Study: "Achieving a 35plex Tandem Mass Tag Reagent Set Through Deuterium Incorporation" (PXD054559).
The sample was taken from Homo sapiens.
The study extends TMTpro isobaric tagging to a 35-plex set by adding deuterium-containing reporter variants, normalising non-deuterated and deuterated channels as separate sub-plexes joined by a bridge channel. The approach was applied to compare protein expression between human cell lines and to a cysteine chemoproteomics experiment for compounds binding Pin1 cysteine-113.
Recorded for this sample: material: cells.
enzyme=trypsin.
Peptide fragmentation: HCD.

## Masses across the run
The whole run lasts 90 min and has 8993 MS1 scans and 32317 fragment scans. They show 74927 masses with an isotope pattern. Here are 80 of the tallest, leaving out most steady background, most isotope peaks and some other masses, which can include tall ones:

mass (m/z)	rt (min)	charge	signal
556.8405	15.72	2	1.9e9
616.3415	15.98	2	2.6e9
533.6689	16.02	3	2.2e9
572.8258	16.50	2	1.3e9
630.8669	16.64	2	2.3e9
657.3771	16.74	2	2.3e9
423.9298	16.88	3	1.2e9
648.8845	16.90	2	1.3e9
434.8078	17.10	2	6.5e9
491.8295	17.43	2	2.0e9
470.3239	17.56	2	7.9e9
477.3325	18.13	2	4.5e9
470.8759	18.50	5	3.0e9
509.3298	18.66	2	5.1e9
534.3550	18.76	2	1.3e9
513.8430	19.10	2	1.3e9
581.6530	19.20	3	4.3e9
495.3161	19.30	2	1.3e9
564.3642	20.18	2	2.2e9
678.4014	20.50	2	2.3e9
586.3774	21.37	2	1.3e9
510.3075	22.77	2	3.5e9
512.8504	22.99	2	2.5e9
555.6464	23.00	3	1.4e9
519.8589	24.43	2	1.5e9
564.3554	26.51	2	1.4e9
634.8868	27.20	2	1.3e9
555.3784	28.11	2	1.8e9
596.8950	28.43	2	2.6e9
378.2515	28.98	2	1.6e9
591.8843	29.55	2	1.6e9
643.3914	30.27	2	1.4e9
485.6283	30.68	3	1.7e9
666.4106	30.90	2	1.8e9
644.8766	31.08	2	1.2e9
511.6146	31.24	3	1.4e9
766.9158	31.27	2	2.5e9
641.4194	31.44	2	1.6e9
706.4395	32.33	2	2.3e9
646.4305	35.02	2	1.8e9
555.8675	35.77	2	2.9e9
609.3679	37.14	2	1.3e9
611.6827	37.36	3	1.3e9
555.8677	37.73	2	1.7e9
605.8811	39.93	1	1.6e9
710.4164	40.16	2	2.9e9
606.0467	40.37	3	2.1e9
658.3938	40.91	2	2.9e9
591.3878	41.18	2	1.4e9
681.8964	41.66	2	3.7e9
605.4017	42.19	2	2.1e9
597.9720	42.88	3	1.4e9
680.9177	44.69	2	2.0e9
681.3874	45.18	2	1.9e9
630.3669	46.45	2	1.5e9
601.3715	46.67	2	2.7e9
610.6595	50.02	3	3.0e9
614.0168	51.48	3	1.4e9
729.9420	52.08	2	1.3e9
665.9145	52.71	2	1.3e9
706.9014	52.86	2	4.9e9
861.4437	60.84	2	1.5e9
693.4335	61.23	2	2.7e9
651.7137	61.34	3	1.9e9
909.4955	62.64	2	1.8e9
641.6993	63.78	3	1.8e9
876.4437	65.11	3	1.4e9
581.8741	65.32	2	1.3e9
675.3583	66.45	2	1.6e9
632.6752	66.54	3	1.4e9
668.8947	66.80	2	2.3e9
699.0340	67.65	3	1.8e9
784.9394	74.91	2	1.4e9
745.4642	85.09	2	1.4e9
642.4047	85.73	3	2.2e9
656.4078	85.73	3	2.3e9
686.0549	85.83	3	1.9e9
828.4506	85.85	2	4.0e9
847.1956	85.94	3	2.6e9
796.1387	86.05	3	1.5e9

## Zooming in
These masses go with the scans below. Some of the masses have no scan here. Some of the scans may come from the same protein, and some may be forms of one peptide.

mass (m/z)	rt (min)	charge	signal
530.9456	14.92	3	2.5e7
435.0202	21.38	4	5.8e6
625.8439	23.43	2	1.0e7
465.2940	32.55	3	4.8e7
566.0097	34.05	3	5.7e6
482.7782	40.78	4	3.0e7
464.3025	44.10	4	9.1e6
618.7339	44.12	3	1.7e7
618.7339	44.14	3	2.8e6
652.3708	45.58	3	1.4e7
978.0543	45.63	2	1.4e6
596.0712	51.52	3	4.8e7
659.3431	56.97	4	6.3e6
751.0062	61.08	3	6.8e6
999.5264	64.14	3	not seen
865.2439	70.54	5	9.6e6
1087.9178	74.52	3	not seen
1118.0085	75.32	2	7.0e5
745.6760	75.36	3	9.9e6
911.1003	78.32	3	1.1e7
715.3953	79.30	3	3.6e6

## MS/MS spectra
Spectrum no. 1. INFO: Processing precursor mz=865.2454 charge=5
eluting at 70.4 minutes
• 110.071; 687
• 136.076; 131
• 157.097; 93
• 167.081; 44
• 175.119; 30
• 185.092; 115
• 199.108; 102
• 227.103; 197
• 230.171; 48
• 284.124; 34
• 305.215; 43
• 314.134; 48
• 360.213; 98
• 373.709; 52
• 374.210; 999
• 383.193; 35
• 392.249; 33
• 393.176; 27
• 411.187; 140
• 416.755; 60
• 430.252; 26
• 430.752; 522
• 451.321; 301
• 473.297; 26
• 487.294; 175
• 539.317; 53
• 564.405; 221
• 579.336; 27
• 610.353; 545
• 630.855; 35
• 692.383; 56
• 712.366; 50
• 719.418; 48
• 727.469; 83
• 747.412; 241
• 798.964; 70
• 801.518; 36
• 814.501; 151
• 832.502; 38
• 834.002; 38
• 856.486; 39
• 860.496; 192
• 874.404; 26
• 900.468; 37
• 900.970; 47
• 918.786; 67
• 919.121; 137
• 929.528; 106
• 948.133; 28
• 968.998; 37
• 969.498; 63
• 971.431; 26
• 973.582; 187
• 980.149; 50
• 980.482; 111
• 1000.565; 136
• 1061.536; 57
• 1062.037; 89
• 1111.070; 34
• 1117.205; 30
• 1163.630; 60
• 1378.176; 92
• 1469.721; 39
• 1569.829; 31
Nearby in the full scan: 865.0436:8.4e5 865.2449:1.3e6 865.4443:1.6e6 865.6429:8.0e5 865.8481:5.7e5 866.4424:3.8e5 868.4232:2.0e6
Candidates, best first:
#1 (tmtpro)-SFAHLLPSPEPSPEGSYVGQHSQGLGGHYADSYLK(tmtpro) with an M+1 precursor 0.99
Protein: Isoform 2 of Ribonucleoprotein PTB-binding 1 (RAVER1, Q8IY67-2)
Assignments: 374.210 is b4++, 110.071 is immonium H, 610.353 is b3, 430.752 is b5++, 451.321 is y1, 747.412 is b4, 564.405 is y2, 227.103 is int. PE, 860.496 is b5, 973.582 is b6, 487.294 is b6++, 814.501 is y4, 411.187 is int. PSPE, 919.121 is y23+++ iso1, 1000.565 is y6, 136.076 is immonium Y, 185.092 is int. PS, 980.482 is y25+++ iso1, 929.528 is y5, 199.108 is int. PE-CO, 157.097 is int. VG, 1062.037 is y17++ iso1, 727.469 is y3, 918.786 is y23+++, 969.498 is b16++, 1163.630 is y7, 1061.536 is y17++, 692.383 is b10++, 539.317 is b2, 980.149 is y25+++, 314.134 is int. SPE, 719.418 is a4, 900.970 is y14++ iso1, 167.081 is int. PS-H2O, 305.215 is cleaved tag, 1469.721 is y25++, 832.502 is a5, 968.998 is y15++, 900.468 is y14++, 284.124 is int. PEG, 1111.070 is y18++, 392.249 is b1, 579.336 is b8++

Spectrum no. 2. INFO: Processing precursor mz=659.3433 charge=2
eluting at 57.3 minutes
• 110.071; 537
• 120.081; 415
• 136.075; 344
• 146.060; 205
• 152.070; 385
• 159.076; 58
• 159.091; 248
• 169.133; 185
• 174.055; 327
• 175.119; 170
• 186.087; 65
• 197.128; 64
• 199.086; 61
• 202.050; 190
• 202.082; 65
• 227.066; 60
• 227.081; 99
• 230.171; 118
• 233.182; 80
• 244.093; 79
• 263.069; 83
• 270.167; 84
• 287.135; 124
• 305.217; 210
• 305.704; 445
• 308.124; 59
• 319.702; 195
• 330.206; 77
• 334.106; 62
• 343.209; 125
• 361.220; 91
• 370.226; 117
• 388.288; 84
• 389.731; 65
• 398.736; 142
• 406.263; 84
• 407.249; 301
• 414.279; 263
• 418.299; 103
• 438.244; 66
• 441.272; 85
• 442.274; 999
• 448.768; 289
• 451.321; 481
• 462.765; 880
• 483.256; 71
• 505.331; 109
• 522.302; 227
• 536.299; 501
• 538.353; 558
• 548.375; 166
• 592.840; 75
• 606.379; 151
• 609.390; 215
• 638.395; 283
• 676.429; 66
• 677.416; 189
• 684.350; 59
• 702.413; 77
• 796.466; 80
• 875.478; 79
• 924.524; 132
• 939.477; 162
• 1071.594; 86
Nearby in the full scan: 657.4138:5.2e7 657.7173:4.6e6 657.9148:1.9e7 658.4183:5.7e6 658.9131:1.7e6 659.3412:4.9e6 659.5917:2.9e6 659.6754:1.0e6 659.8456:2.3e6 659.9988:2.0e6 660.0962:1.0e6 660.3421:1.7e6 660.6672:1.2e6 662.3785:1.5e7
Candidates, best first: no peptide assigned

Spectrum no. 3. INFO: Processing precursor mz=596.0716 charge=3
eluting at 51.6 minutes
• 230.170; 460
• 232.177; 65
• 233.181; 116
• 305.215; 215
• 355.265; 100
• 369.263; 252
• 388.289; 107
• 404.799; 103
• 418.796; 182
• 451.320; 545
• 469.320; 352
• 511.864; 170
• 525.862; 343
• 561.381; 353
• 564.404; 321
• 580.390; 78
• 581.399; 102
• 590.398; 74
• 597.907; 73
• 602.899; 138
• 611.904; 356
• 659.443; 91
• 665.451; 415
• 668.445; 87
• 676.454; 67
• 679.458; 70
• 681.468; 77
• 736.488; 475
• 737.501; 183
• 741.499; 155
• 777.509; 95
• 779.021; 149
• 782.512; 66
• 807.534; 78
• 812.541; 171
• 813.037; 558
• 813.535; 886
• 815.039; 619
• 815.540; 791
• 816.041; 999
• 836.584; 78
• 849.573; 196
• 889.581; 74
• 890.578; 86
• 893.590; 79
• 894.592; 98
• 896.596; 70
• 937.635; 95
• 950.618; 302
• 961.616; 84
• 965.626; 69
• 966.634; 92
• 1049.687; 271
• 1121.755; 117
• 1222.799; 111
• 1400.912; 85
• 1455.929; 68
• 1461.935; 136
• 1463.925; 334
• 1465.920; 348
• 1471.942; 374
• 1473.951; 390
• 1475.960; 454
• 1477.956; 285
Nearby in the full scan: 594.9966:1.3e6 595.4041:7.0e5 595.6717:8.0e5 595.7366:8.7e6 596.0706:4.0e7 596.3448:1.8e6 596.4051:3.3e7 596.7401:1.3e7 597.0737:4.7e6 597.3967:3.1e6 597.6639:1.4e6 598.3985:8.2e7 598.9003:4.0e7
Candidates, best first:
#1 (tmtpro)-K(tmtpro)VTLATLK(tmtpro) 0.99
Protein: Nucleophosmin (NPM1, P06748)
Assignments: 451.320 is y1, 736.488 is y4, 665.451 is y3, 611.904 is b6++, 561.381 is b5++, 469.320 is b3++, 525.862 is b4++, 564.404 is y2, 950.618 is y6, 1049.687 is y7, 369.263 is b1++, 305.215 is cleaved tag, 849.573 is y5, 418.796 is b2++, 602.899 is b6-H2O++, 1121.755 is b5, 1222.799 is b6, 937.635 is b3, 659.443 is b7-H2O++, 668.445 is b7++, 836.584 is b2, 590.398 is prec-NH3+++

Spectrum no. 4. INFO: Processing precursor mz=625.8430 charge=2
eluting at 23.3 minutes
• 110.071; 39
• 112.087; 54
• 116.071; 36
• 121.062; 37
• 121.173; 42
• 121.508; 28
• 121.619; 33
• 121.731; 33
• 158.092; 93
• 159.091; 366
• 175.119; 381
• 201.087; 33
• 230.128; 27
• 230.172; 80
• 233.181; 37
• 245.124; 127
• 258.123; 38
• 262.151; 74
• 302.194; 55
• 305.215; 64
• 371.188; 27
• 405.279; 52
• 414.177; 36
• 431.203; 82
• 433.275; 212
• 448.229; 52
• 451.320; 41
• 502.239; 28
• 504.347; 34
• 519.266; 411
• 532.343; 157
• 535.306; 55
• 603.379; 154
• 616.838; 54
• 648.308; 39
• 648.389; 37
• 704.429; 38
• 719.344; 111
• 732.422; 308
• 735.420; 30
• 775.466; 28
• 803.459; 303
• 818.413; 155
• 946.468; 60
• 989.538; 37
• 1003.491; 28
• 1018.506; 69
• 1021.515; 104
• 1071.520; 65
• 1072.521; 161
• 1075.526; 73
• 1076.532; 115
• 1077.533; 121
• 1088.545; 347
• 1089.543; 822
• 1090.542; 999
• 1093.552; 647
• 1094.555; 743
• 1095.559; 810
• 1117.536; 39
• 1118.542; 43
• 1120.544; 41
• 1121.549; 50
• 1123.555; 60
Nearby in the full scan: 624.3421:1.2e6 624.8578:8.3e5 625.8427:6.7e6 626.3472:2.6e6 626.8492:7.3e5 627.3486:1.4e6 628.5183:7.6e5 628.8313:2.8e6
Candidates, best first:
#1 (tmtpro)-QVAEAWSR 0.99
Protein: Prolyl 3-hydroxylase OGFOD1 (OGFOD1, Q8N543)
Assignments: 519.266 is y4, 175.119 is y1, 159.091 is immonium W, 732.422 is b4, 803.459 is b5, 433.275 is b1, 532.343 is b2, 818.413 is y7, 603.379 is b3, 245.124 is y2-NH3, 719.344 is y6, 158.092 is y1-NH3, 431.203 is y3-NH3, 262.151 is y2, 305.215 is cleaved tag, 112.087 is immonium R-NH3, 616.838 is prec-H2O++, 405.279 is a1, 448.229 is y3, 648.308 is y5, 704.429 is a4, 989.538 is b6, 504.347 is a2, 775.466 is a5, 502.239 is y4-NH3

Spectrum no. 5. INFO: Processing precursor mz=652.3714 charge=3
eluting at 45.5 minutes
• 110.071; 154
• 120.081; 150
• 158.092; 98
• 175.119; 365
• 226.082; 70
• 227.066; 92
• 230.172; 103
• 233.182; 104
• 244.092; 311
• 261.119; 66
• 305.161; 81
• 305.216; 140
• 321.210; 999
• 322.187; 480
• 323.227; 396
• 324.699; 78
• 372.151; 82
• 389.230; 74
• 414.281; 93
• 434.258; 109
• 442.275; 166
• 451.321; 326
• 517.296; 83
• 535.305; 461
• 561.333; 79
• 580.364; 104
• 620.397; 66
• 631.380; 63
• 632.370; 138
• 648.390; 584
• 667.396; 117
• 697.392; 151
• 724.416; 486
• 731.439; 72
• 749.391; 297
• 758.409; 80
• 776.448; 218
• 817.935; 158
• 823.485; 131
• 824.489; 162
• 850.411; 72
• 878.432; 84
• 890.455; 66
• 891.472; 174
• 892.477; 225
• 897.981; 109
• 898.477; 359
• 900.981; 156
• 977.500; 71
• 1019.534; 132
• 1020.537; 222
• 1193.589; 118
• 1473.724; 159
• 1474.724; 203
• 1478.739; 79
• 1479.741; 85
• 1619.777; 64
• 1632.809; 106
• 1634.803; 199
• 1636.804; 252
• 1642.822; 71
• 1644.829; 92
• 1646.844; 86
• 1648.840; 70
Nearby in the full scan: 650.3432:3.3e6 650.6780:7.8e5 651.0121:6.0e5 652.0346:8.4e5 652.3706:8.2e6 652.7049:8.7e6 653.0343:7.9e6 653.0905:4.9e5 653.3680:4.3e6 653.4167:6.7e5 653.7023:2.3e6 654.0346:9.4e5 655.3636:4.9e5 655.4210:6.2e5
Candidates, best first:
#1 (tmtpro)-ETIQDQLVGSEK(tmtpro) 0.99
Protein: Tumor necrosis factor receptor superfamily member 10D (TNFRSF10D, Q9UBN6)
Assignments: 648.390 is b3, 724.416 is y4, 535.305 is b2, 451.321 is y1, 776.448 is b4, 891.472 is b5, 305.216 is cleaved tag, 1019.534 is b6, 823.485 is y5, 667.396 is y3, 434.258 is b1, 580.364 is y2, 517.296 is b2-H2O, 372.151 is int. QDQ, 620.397 is a3

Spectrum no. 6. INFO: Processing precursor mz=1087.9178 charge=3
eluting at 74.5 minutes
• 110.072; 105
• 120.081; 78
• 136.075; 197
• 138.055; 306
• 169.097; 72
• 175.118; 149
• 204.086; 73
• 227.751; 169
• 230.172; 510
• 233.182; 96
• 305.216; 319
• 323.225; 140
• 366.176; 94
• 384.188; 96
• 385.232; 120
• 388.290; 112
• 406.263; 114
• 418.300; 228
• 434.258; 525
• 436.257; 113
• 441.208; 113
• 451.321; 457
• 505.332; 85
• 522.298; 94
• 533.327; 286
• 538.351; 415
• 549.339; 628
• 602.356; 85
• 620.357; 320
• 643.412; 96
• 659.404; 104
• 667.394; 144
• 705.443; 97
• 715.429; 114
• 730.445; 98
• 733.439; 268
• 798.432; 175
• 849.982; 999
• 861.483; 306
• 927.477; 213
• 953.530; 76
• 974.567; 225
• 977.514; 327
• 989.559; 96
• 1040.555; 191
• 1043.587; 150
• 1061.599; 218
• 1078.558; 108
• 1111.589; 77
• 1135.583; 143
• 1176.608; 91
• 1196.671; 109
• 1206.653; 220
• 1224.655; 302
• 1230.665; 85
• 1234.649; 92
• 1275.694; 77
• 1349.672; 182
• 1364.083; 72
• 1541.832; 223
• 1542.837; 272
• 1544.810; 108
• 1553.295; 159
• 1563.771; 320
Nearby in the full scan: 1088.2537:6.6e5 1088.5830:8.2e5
Candidates, best first:
#1 (tmtpro)-EVSIEDTGVDVDPEK(tmtpro)LEMESK(tmtpro) 0.99
Protein: Cytoskeleton-associated protein 2 (CKAP2, Q8WWK9)
Assignments: 849.982 is y9++, 434.258 is b1, 451.321 is y1, 538.351 is y2, 977.514 is b6, 1563.771 is b12, 620.357 is b3, 305.216 is cleaved tag, 533.327 is b2, 733.439 is b4, 1206.653 is a9, 927.477 is y5, 1040.555 is y6, 1349.672 is b10, 798.432 is y4, 667.394 is y3, 1135.583 is b8, 715.429 is b4-H2O, 406.263 is a1, 1078.558 is b7, 659.404 is int. PEK(tmtpro), 705.443 is a4, 1234.649 is b9, 505.332 is a2, 1111.589 is b15++

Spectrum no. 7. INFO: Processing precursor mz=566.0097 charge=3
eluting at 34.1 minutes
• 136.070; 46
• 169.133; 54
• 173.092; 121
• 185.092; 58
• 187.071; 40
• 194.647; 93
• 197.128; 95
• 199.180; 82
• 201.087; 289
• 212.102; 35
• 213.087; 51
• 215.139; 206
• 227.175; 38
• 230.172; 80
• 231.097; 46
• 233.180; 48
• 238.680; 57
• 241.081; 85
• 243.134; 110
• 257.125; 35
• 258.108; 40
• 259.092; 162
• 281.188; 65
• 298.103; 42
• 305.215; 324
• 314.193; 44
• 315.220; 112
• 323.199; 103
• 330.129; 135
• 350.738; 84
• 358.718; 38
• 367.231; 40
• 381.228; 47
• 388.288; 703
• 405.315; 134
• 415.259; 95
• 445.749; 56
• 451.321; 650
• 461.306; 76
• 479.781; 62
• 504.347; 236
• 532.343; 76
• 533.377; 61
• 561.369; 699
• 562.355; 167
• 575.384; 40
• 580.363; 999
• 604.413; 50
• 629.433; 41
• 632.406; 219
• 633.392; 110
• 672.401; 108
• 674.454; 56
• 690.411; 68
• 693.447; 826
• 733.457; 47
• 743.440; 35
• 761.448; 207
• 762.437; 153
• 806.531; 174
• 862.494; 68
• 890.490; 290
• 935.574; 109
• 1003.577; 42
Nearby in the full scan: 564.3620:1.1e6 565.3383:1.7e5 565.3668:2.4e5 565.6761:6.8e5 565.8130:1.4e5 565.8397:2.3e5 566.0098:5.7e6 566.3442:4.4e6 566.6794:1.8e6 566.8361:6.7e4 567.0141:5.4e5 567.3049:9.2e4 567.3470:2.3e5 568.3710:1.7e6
Candidates, best first:
#1 GAK(tmtpro)AEEILEK(tmtpro) 0.99
Protein: Large ribosomal subunit protein uL5 (RPL11, P62913)
Assignments: 580.363 is y2, 693.447 is y3, 561.369 is b3, 451.321 is y1, 305.215 is cleaved tag, 890.490 is b6, 201.087 is int. AE, 504.347 is int. AK(tmtpro), 632.406 is b4, 761.448 is b5, 215.139 is int. EI-CO, 806.531 is y4, 562.355 is y2-H2O, 259.092 is int. EE, 762.437 is int. K(tmtpro)AEE, 330.129 is int. AEE, 173.092 is int. AE-CO, 243.134 is int. EI, 633.392 is int. K(tmtpro)AE, 935.574 is y5, 241.081 is int. EE-H2O, 199.180 is int. IL-CO, 862.494 is a6, 281.188 is b3++, 533.377 is a3, 445.749 is b6++, 604.413 is a4, 733.457 is a5, 381.228 is b5++, 231.097 is int. EE-CO, 1003.577 is b7, 575.384 is int. AK(tmtpro)A, 227.175 is int. IL, 743.440 is b5-H2O

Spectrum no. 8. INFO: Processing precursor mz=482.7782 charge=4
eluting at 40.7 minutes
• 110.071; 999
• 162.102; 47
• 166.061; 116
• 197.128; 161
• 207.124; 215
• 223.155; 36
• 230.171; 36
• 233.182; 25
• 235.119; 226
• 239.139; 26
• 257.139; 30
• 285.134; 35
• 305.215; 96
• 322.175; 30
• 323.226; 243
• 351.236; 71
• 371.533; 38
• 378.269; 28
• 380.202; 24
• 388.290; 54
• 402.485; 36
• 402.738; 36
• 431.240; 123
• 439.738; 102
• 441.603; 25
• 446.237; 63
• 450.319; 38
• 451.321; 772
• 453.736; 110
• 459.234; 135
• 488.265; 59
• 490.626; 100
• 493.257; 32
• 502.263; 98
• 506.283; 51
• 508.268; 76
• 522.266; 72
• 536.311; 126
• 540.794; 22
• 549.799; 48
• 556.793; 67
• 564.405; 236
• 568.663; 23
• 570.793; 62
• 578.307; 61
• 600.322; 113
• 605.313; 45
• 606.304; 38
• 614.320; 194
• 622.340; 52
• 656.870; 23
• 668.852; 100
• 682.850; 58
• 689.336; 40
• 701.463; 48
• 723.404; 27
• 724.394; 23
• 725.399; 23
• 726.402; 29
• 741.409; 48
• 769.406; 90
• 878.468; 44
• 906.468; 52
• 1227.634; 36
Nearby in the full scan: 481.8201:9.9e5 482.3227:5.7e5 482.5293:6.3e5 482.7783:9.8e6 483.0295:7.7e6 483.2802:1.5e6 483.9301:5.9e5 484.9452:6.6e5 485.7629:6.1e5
Candidates, best first:
#1 (tmtpro)-Q(-nh3)LPHFTSEHIK(tmtpro) 0.45
#2 none of these 0.55
Protein: U5 small nuclear ribonucleoprotein 200 kDa helicase (SNRNP200, O75643), if the peptide is right
Assignments: 110.071 is immonium H, 451.321 is y1, 564.405 is y2, 235.119 is int. PH, 207.124 is int. PH-CO, 614.320 is b8++, 305.215 is cleaved tag, 351.236 is y3++, 682.850 is b9++, 506.283 is b6++, 549.799 is b7++, 701.463 is y3, 605.313 is b8-H2O++, 1227.634 is b8, 285.134 is int. HF, 257.139 is int. HF-CO, 540.794 is b7-H2O++

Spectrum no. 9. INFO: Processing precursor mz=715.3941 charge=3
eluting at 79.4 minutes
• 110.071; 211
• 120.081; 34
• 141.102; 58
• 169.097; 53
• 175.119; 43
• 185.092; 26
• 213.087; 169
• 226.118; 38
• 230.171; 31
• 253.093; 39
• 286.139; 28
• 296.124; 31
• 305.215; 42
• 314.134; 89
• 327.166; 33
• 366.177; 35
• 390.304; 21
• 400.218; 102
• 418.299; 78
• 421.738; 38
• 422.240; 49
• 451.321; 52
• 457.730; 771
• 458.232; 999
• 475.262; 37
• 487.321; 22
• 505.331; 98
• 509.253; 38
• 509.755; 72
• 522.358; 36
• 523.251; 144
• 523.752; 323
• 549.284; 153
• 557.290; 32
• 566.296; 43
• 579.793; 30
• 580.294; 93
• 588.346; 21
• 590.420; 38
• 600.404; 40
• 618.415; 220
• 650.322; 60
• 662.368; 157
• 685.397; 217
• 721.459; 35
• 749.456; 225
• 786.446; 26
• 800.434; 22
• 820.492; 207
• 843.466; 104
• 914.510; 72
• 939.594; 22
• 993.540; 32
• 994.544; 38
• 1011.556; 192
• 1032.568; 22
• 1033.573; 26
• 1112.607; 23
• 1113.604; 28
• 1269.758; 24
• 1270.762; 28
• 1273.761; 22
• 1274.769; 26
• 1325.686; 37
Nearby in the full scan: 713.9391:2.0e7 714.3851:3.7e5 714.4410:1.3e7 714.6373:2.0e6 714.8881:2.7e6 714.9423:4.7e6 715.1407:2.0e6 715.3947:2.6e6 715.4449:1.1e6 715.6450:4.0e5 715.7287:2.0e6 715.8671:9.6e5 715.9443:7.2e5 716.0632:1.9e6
Candidates, best first:
#1 (tmtpro)-LSLMAPDTPAGTPLSGVGR 0.99
Protein: Bromodomain and PHD finger-containing protein 3 (BRPF3, Q9ULD4)
Assignments: 458.232 is y5-NH3, 749.456 is b4, 618.415 is b3, 685.397 is y7, 820.492 is b5, 1011.556 is y11, 213.087 is int. PD, 843.466 is y9, 505.331 is b2, 314.134 is int. PDT, 418.299 is b1, 914.510 is y10, 141.102 is int. AP-CO, 169.097 is int. AP, 422.240 is y9++, 175.119 is y1, 305.215 is cleaved tag, 600.404 is b3-H2O, 994.544 is y11-H2O iso1, 226.118 is int. PAG, 590.420 is a3, 475.262 is y5, 721.459 is a4, 327.166 is int. TPAG, 993.540 is y11-H2O, 296.124 is int. PDT-H2O, 1113.604 is y12 iso1, 1033.573 is b7 iso1, 786.446 is y8, 185.092 is int. PD-CO, 1112.607 is y12, 1032.568 is b7, 487.321 is b2-H2O, 588.346 is y6, 390.304 is a1

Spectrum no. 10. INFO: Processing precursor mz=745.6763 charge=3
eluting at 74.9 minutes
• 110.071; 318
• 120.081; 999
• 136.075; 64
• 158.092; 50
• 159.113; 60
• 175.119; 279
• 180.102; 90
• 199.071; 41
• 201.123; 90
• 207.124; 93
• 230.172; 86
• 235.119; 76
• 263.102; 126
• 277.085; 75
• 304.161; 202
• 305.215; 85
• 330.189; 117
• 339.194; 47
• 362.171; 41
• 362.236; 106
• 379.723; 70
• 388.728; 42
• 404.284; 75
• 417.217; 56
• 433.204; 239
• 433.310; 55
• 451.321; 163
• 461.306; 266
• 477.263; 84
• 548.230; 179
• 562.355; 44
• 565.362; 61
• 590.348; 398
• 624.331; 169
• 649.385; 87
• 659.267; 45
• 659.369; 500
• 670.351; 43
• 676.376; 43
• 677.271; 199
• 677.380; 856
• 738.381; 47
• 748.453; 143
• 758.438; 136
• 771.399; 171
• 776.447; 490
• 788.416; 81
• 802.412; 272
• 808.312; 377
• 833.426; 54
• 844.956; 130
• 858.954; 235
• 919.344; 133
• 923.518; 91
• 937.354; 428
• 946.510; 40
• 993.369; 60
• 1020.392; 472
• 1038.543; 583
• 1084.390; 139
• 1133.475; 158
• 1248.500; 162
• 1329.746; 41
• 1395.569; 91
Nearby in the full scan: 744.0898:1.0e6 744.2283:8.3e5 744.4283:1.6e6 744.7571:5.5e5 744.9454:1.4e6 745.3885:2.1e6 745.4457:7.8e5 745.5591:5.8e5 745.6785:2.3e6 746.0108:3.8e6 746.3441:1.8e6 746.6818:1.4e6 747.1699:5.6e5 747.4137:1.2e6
Candidates, best first:
#1 (tmtpro)-GVESVFDIM(ox)EMEDEER 0.99
Protein: U5 small nuclear ribonucleoprotein 200 kDa helicase (SNRNP200, O75643)
Assignments: 120.081 is immonium F, 677.380 is b4, 1038.543 is b7, 659.369 is b4-H2O, 776.447 is b5, 1020.392 is y8-CH4SO, 937.354 is y7, 590.348 is b3, 808.312 is y6, 175.119 is y1, 461.306 is b2, 433.204 is y3, 304.161 is y2, 677.271 is y5, 548.230 is y4, 1248.500 is y10-CH4SO, 1133.475 is y9-CH4SO, 748.453 is a5, 1084.390 is y8, 758.438 is b5-H2O, 919.344 is y7-H2O, 263.102 is int. FD, 362.236 is b1, 923.518 is b6, 1395.569 is y11-CH4SO, 649.385 is a4, 305.215 is cleaved tag, 277.085 is int. M(ox)E, 433.310 is a2, 158.092 is y1-NH3, 659.267 is y5-H2O, 562.355 is a3, 362.171 is int. VFD

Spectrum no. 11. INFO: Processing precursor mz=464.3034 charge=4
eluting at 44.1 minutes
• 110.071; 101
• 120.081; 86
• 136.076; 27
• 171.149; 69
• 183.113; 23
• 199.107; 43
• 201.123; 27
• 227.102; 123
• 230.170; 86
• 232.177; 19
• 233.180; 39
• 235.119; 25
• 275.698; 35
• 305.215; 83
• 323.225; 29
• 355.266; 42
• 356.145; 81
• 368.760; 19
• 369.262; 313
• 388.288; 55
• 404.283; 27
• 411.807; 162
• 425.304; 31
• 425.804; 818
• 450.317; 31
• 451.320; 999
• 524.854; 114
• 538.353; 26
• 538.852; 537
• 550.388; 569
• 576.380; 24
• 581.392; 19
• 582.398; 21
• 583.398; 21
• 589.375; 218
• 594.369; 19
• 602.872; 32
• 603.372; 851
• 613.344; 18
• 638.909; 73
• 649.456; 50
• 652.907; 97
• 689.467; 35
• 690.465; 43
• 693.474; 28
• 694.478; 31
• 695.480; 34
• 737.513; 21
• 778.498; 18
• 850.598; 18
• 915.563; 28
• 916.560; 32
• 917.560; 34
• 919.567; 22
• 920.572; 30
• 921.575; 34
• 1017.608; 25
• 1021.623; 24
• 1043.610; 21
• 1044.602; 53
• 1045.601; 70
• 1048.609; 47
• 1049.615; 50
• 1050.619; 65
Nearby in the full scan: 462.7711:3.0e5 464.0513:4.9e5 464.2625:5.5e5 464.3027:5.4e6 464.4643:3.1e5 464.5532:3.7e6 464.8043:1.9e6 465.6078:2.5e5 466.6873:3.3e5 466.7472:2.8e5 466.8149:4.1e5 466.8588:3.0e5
Candidates, best first:
#1 (tmtpro)-K(tmtpro)LPEEVVK(tmtpro) 0.99
Protein: U5 small nuclear ribonucleoprotein 200 kDa helicase (SNRNP200, O75643)
Assignments: 451.320 is y1, 603.372 is b5++, 425.804 is b2++, 550.388 is y2, 538.852 is b4++, 369.262 is b1++, 227.102 is int. PE, 652.907 is b6++, 305.215 is cleaved tag, 356.145 is int. PEE, 649.456 is y3, 199.107 is int. PE-CO, 275.698 is y2++, 737.513 is b1, 594.369 is b5-H2O++, 778.498 is y4, 850.598 is b2

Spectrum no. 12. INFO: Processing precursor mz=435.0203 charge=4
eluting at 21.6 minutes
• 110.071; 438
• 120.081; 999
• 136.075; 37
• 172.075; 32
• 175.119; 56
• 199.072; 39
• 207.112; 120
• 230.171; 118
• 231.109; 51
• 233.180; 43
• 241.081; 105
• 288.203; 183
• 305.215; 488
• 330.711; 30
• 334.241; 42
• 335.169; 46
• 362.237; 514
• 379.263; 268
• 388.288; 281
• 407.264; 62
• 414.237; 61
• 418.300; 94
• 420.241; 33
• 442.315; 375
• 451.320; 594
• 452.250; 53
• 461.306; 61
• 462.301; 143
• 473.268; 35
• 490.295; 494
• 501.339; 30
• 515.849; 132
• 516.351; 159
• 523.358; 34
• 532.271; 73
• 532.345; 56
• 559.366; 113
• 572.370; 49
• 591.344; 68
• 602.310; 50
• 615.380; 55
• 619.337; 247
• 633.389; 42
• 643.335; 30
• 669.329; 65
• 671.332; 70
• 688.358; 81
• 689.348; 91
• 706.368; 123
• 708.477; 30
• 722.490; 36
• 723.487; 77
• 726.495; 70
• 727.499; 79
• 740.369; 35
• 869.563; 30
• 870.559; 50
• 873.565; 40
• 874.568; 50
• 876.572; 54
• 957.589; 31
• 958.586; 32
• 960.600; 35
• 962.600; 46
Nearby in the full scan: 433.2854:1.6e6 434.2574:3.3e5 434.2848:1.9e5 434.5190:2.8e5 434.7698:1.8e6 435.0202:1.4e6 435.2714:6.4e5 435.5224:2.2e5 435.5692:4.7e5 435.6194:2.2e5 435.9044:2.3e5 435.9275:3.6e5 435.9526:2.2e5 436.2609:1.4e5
Candidates, best first:
#1 (tmtpro)-GQESFK(tmtpro)K(tmtpro) with an M+1 precursor 0.99
Protein: Nucleophosmin (NPM1, P06748)
Assignments: 120.081 is immonium F, 451.320 is y1, 362.237 is b1, 490.295 is b2, 305.215 is cleaved tag, 442.315 is y2++, 619.337 is b3, 516.351 is y3++ iso1, 462.301 is a2, 515.849 is y3++, 706.368 is b4, 559.366 is y4++, 689.348 is b4-NH3, 688.358 is b4-H2O, 591.344 is a3, 602.310 is b3-NH3, 334.241 is a1, 473.268 is b2-NH3

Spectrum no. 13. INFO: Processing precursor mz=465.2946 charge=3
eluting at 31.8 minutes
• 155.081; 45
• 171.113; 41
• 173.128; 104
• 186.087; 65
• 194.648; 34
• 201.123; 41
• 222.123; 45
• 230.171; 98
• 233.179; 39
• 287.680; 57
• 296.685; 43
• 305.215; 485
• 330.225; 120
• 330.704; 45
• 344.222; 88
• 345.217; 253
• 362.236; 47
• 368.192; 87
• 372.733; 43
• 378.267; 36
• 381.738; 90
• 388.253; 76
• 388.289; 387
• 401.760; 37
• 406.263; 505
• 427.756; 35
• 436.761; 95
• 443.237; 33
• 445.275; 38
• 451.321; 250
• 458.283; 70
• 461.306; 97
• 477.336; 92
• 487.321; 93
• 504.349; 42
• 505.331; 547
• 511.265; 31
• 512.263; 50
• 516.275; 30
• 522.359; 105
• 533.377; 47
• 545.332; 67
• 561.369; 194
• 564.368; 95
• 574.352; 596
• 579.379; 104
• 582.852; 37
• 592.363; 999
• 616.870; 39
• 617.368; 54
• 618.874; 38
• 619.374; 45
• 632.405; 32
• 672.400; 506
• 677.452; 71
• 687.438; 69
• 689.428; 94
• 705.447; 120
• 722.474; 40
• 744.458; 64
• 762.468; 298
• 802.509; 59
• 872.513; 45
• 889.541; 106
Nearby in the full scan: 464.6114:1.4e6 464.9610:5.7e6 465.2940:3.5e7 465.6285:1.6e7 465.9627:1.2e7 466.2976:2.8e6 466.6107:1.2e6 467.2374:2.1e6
Candidates, best first: no confident match

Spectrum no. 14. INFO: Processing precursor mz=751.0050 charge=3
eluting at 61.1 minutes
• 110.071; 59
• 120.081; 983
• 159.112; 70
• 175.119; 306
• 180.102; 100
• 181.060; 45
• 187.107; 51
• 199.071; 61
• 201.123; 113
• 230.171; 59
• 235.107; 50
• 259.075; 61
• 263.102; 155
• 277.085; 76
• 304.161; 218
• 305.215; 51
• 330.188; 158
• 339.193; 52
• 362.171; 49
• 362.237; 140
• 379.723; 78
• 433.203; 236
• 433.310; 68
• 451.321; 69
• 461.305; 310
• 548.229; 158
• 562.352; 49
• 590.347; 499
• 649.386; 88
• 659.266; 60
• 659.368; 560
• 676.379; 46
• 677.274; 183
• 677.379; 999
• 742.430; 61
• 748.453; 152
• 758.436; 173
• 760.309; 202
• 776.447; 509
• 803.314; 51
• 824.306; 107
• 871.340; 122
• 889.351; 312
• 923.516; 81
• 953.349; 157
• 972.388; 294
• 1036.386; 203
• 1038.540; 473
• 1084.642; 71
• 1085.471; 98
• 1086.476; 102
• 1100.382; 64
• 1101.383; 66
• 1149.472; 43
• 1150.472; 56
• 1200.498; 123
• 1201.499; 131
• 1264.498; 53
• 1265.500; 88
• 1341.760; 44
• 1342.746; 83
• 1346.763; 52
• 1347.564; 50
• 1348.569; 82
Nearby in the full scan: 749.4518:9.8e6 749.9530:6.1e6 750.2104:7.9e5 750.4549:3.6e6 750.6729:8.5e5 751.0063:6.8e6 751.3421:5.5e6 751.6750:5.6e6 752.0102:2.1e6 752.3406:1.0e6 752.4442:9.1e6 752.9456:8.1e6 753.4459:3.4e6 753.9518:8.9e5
Compared with scan 10, this peptide measures about 15.99 Da heavier. Shared peaks include scan 10's b5, b6, b7, y1, y2, y3, y4 and y5. Shifted by that mass: that scan's y6 to 824.306, y7 to 953.349, y8 to 1100.382.
Candidates, best first:
#1 (tmtpro)-GVESVFDIM(ox)EM(ox)EDEER 0.99
Protein: U5 small nuclear ribonucleoprotein 200 kDa helicase (SNRNP200, O75643)
Assignments: 677.379 is b4, 120.081 is immonium F, 659.368 is b4-H2O, 776.447 is b5, 590.347 is b3, 1038.540 is b7, 889.351 is y7-CH4SO, 461.305 is b2, 175.119 is y1, 433.203 is y3, 304.161 is y2, 1036.386 is y8-CH4SO, 760.309 is y6-CH4SO, 677.274 is y5, 758.436 is b5-H2O, 548.229 is y4, 953.349 is y7, 263.102 is int. FD, 748.453 is a5, 362.237 is b1, 824.306 is y6, 649.386 is a4, 923.516 is b6, 277.085 is int. M(ox)E, 159.112 is int. SV-CO, 433.310 is a2, 1101.383 is y8 iso1, 1100.382 is y8, 259.075 is int. M(ox)E-H2O, 659.266 is y5-H2O, 1150.472 is y9-CH4SO iso1, 1264.498 is y10-CH4SO, 305.215 is cleaved tag, 187.107 is int. SV, 235.107 is int. FD-CO, 562.352 is a3, 362.171 is int. VFD, 1149.472 is y9-CH4SO

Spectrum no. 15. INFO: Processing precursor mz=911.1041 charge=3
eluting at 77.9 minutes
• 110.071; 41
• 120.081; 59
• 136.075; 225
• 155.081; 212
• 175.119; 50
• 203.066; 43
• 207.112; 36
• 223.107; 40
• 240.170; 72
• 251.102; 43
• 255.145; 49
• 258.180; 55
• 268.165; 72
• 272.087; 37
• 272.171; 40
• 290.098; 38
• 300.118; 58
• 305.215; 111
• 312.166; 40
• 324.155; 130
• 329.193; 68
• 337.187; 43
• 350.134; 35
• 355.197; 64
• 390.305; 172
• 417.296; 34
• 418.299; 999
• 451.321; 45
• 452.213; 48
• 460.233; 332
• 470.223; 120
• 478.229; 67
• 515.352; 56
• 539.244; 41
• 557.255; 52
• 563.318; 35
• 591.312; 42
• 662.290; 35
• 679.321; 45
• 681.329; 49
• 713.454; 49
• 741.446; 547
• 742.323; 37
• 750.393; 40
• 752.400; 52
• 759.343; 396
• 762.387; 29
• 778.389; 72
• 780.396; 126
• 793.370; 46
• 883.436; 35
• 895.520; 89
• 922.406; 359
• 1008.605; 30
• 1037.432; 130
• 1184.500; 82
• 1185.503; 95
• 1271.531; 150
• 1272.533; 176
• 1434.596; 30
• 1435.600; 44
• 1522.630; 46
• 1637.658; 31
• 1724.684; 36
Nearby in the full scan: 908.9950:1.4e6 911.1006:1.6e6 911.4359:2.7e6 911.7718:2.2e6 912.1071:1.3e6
Candidates, best first:
#1 (tmtpro)-LPPEPGLSDSYSFDYPSDMGPR 0.99
Protein: Isoform 2 of Ribonucleoprotein PTB-binding 1 (RAVER1, Q8IY67-2)
Assignments: 418.299 is b1, 741.446 is b4, 759.343 is y7, 922.406 is y8, 460.233 is y4, 136.075 is immonium Y, 155.081 is int. PG, 1272.533 is y11 iso1, 390.305 is a1, 1271.531 is y11, 324.155 is int. PPE, 1037.432 is y9, 470.223 is int. PGLSD, 305.215 is cleaved tag, 1185.503 is y10 iso1, 895.520 is b6, 1184.500 is y10, 268.165 is int. PGL, 329.193 is y3, 478.229 is int. PPEPG, 355.197 is int. PGLS, 120.081 is immonium F, 300.118 is int. PSD, 515.352 is b2, 557.255 is y5-H2O, 175.119 is y1, 713.454 is a4, 255.145 is y2-NH3, 1435.600 is y12 iso1, 203.066 is int. SD, 251.102 is int. SY, 591.312 is int. PPEPGL, 272.171 is y2, 223.107 is int. SY-CO, 312.166 is y3-NH3, 290.098 is int. SDS, 742.323 is y7-NH3, 272.087 is int. SDS-H2O, 350.134 is int. SFD, 662.290 is y6, 1008.605 is b7, 1434.596 is y12

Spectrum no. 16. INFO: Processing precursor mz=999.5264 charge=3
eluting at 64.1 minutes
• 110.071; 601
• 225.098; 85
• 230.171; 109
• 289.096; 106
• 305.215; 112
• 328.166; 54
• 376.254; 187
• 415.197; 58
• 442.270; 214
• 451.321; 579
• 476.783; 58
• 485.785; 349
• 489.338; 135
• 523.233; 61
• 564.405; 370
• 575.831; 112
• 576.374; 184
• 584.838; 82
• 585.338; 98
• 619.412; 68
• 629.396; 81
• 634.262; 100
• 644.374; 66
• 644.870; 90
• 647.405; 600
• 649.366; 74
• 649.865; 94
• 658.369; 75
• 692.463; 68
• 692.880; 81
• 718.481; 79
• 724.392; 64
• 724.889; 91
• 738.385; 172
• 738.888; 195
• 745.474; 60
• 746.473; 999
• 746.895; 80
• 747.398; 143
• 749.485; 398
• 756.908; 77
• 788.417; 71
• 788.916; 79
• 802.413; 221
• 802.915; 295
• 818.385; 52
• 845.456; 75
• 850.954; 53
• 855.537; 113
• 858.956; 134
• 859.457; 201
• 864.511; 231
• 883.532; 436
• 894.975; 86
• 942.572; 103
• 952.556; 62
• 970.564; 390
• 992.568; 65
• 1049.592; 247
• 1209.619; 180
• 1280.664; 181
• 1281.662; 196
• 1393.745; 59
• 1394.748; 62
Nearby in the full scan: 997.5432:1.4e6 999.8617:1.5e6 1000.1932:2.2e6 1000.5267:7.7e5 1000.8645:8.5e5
Candidates, best first:
#1 (tmtpro)-ALSAVHSPTFC(cam)QLAC(cam)GQDGQLK(tmtpro) 0.99
Protein: Isoform 2 of Ribonucleoprotein PTB-binding 1 (RAVER1, Q8IY67-2) (or a close relative)
Assignments: 746.473 is b5, 110.071 is immonium H, 647.405 is b4, 451.321 is y1, 883.532 is b6, 749.485 is y4, 970.564 is b7, 564.405 is y2, 485.785 is b7++, 802.915 is b12++ iso1, 1049.592 is y7, 864.511 is y5, 802.413 is b12++, 442.270 is b6++, 859.457 is b13++ iso1, 1281.662 is y9 iso1, 738.888 is b11++ iso1, 376.254 is b1, 576.374 is b3, 1280.664 is y9, 1209.619 is y8, 738.385 is b11++, 489.338 is b2, 858.956 is b13++, 855.537 is a6, 305.215 is cleaved tag, 575.831 is b9-H2O++, 289.096 is int. C(cam)Q, 942.572 is a7, 634.262 is int. PTFC(cam)Q, 585.338 is b9++ iso1, 649.865 is b10-H2O++ iso1, 225.098 is int. HS, 584.838 is b9++, 629.396 is b4-H2O, 718.481 is a5, 658.369 is b10++, 649.366 is b10-H2O++, 692.463 is y3, 619.412 is a4, 992.568 is y6, 1394.748 is y10 iso1, 952.556 is b7-H2O, 1393.745 is y10, 476.783 is b7-H2O++

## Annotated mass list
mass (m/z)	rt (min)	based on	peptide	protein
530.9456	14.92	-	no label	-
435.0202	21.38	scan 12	(tmtpro)-GQESFK(tmtpro)K(tmtpro) with an M+1 precursor	NPM1
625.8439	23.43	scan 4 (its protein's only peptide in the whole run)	(tmtpro)-QVAEAWSR	OGFOD1 (rests on one peptide)
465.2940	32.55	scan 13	no label	-
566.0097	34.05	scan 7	GAK(tmtpro)AEEILEK(tmtpro)	RPL11
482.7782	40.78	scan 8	(tmtpro)-Q(-nh3)LPHFTSEHIK(tmtpro) (only a guess)	SNRNP200, if the peptide is right
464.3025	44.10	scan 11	(tmtpro)-K(tmtpro)LPEEVVK(tmtpro)	SNRNP200
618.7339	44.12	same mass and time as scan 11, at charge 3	(tmtpro)-K(tmtpro)LPEEVVK(tmtpro)	SNRNP200
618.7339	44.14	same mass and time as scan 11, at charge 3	(tmtpro)-K(tmtpro)LPEEVVK(tmtpro)	SNRNP200
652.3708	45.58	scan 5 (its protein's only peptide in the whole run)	(tmtpro)-ETIQDQLVGSEK(tmtpro)	TNFRSF10D (rests on one peptide)
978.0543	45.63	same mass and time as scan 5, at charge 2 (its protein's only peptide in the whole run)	(tmtpro)-ETIQDQLVGSEK(tmtpro)	TNFRSF10D (rests on one peptide)
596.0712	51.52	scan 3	(tmtpro)-K(tmtpro)VTLATLK(tmtpro)	NPM1
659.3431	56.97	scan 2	no label	-
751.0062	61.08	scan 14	(tmtpro)-GVESVFDIM(ox)EM(ox)EDEER	SNRNP200
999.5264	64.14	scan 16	(tmtpro)-ALSAVHSPTFC(cam)QLAC(cam)GQDGQLK(tmtpro)	RAVER1 (or a close relative)
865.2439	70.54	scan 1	(tmtpro)-SFAHLLPSPEPSPEGSYVGQHSQGLGGHYADSYLK(tmtpro) with an M+1 precursor	RAVER1
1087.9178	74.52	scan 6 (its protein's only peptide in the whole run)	(tmtpro)-EVSIEDTGVDVDPEK(tmtpro)LEMESK(tmtpro)	CKAP2 (rests on one peptide)
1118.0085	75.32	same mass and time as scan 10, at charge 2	(tmtpro)-GVESVFDIM(ox)EMEDEER	SNRNP200
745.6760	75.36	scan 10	(tmtpro)-GVESVFDIM(ox)EMEDEER	SNRNP200
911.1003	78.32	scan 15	(tmtpro)-LPPEPGLSDSYSFDYPSDMGPR	RAVER1
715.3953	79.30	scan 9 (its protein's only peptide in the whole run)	(tmtpro)-LSLMAPDTPAGTPLSGVGR	BRPF3 (rests on one peptide)

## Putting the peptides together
- Scans 1, 15 and 16: 3 peptides of Isoform 2 of Ribonucleoprotein PTB-binding 1 (RAVER1, Q8IY67-2). These scans cover residues 241-262, 574-595 and 700-734 of its 739 residues. 1 of the peptides could also come from a close relative.
- Scans 3 and 12: 2 peptides of Nucleophosmin (NPM1, P06748). These scans cover residues 73-80 and 224-230 of its 294 residues.
- Scans 10, 11 and 14: 2 peptides of U5 small nuclear ribonucleoprotein 200 kDa helicase (SNRNP200, O75643). These scans cover residues 1134-1141 and 1978-1993 of its 2136 residues. Scan 8 may belong here too.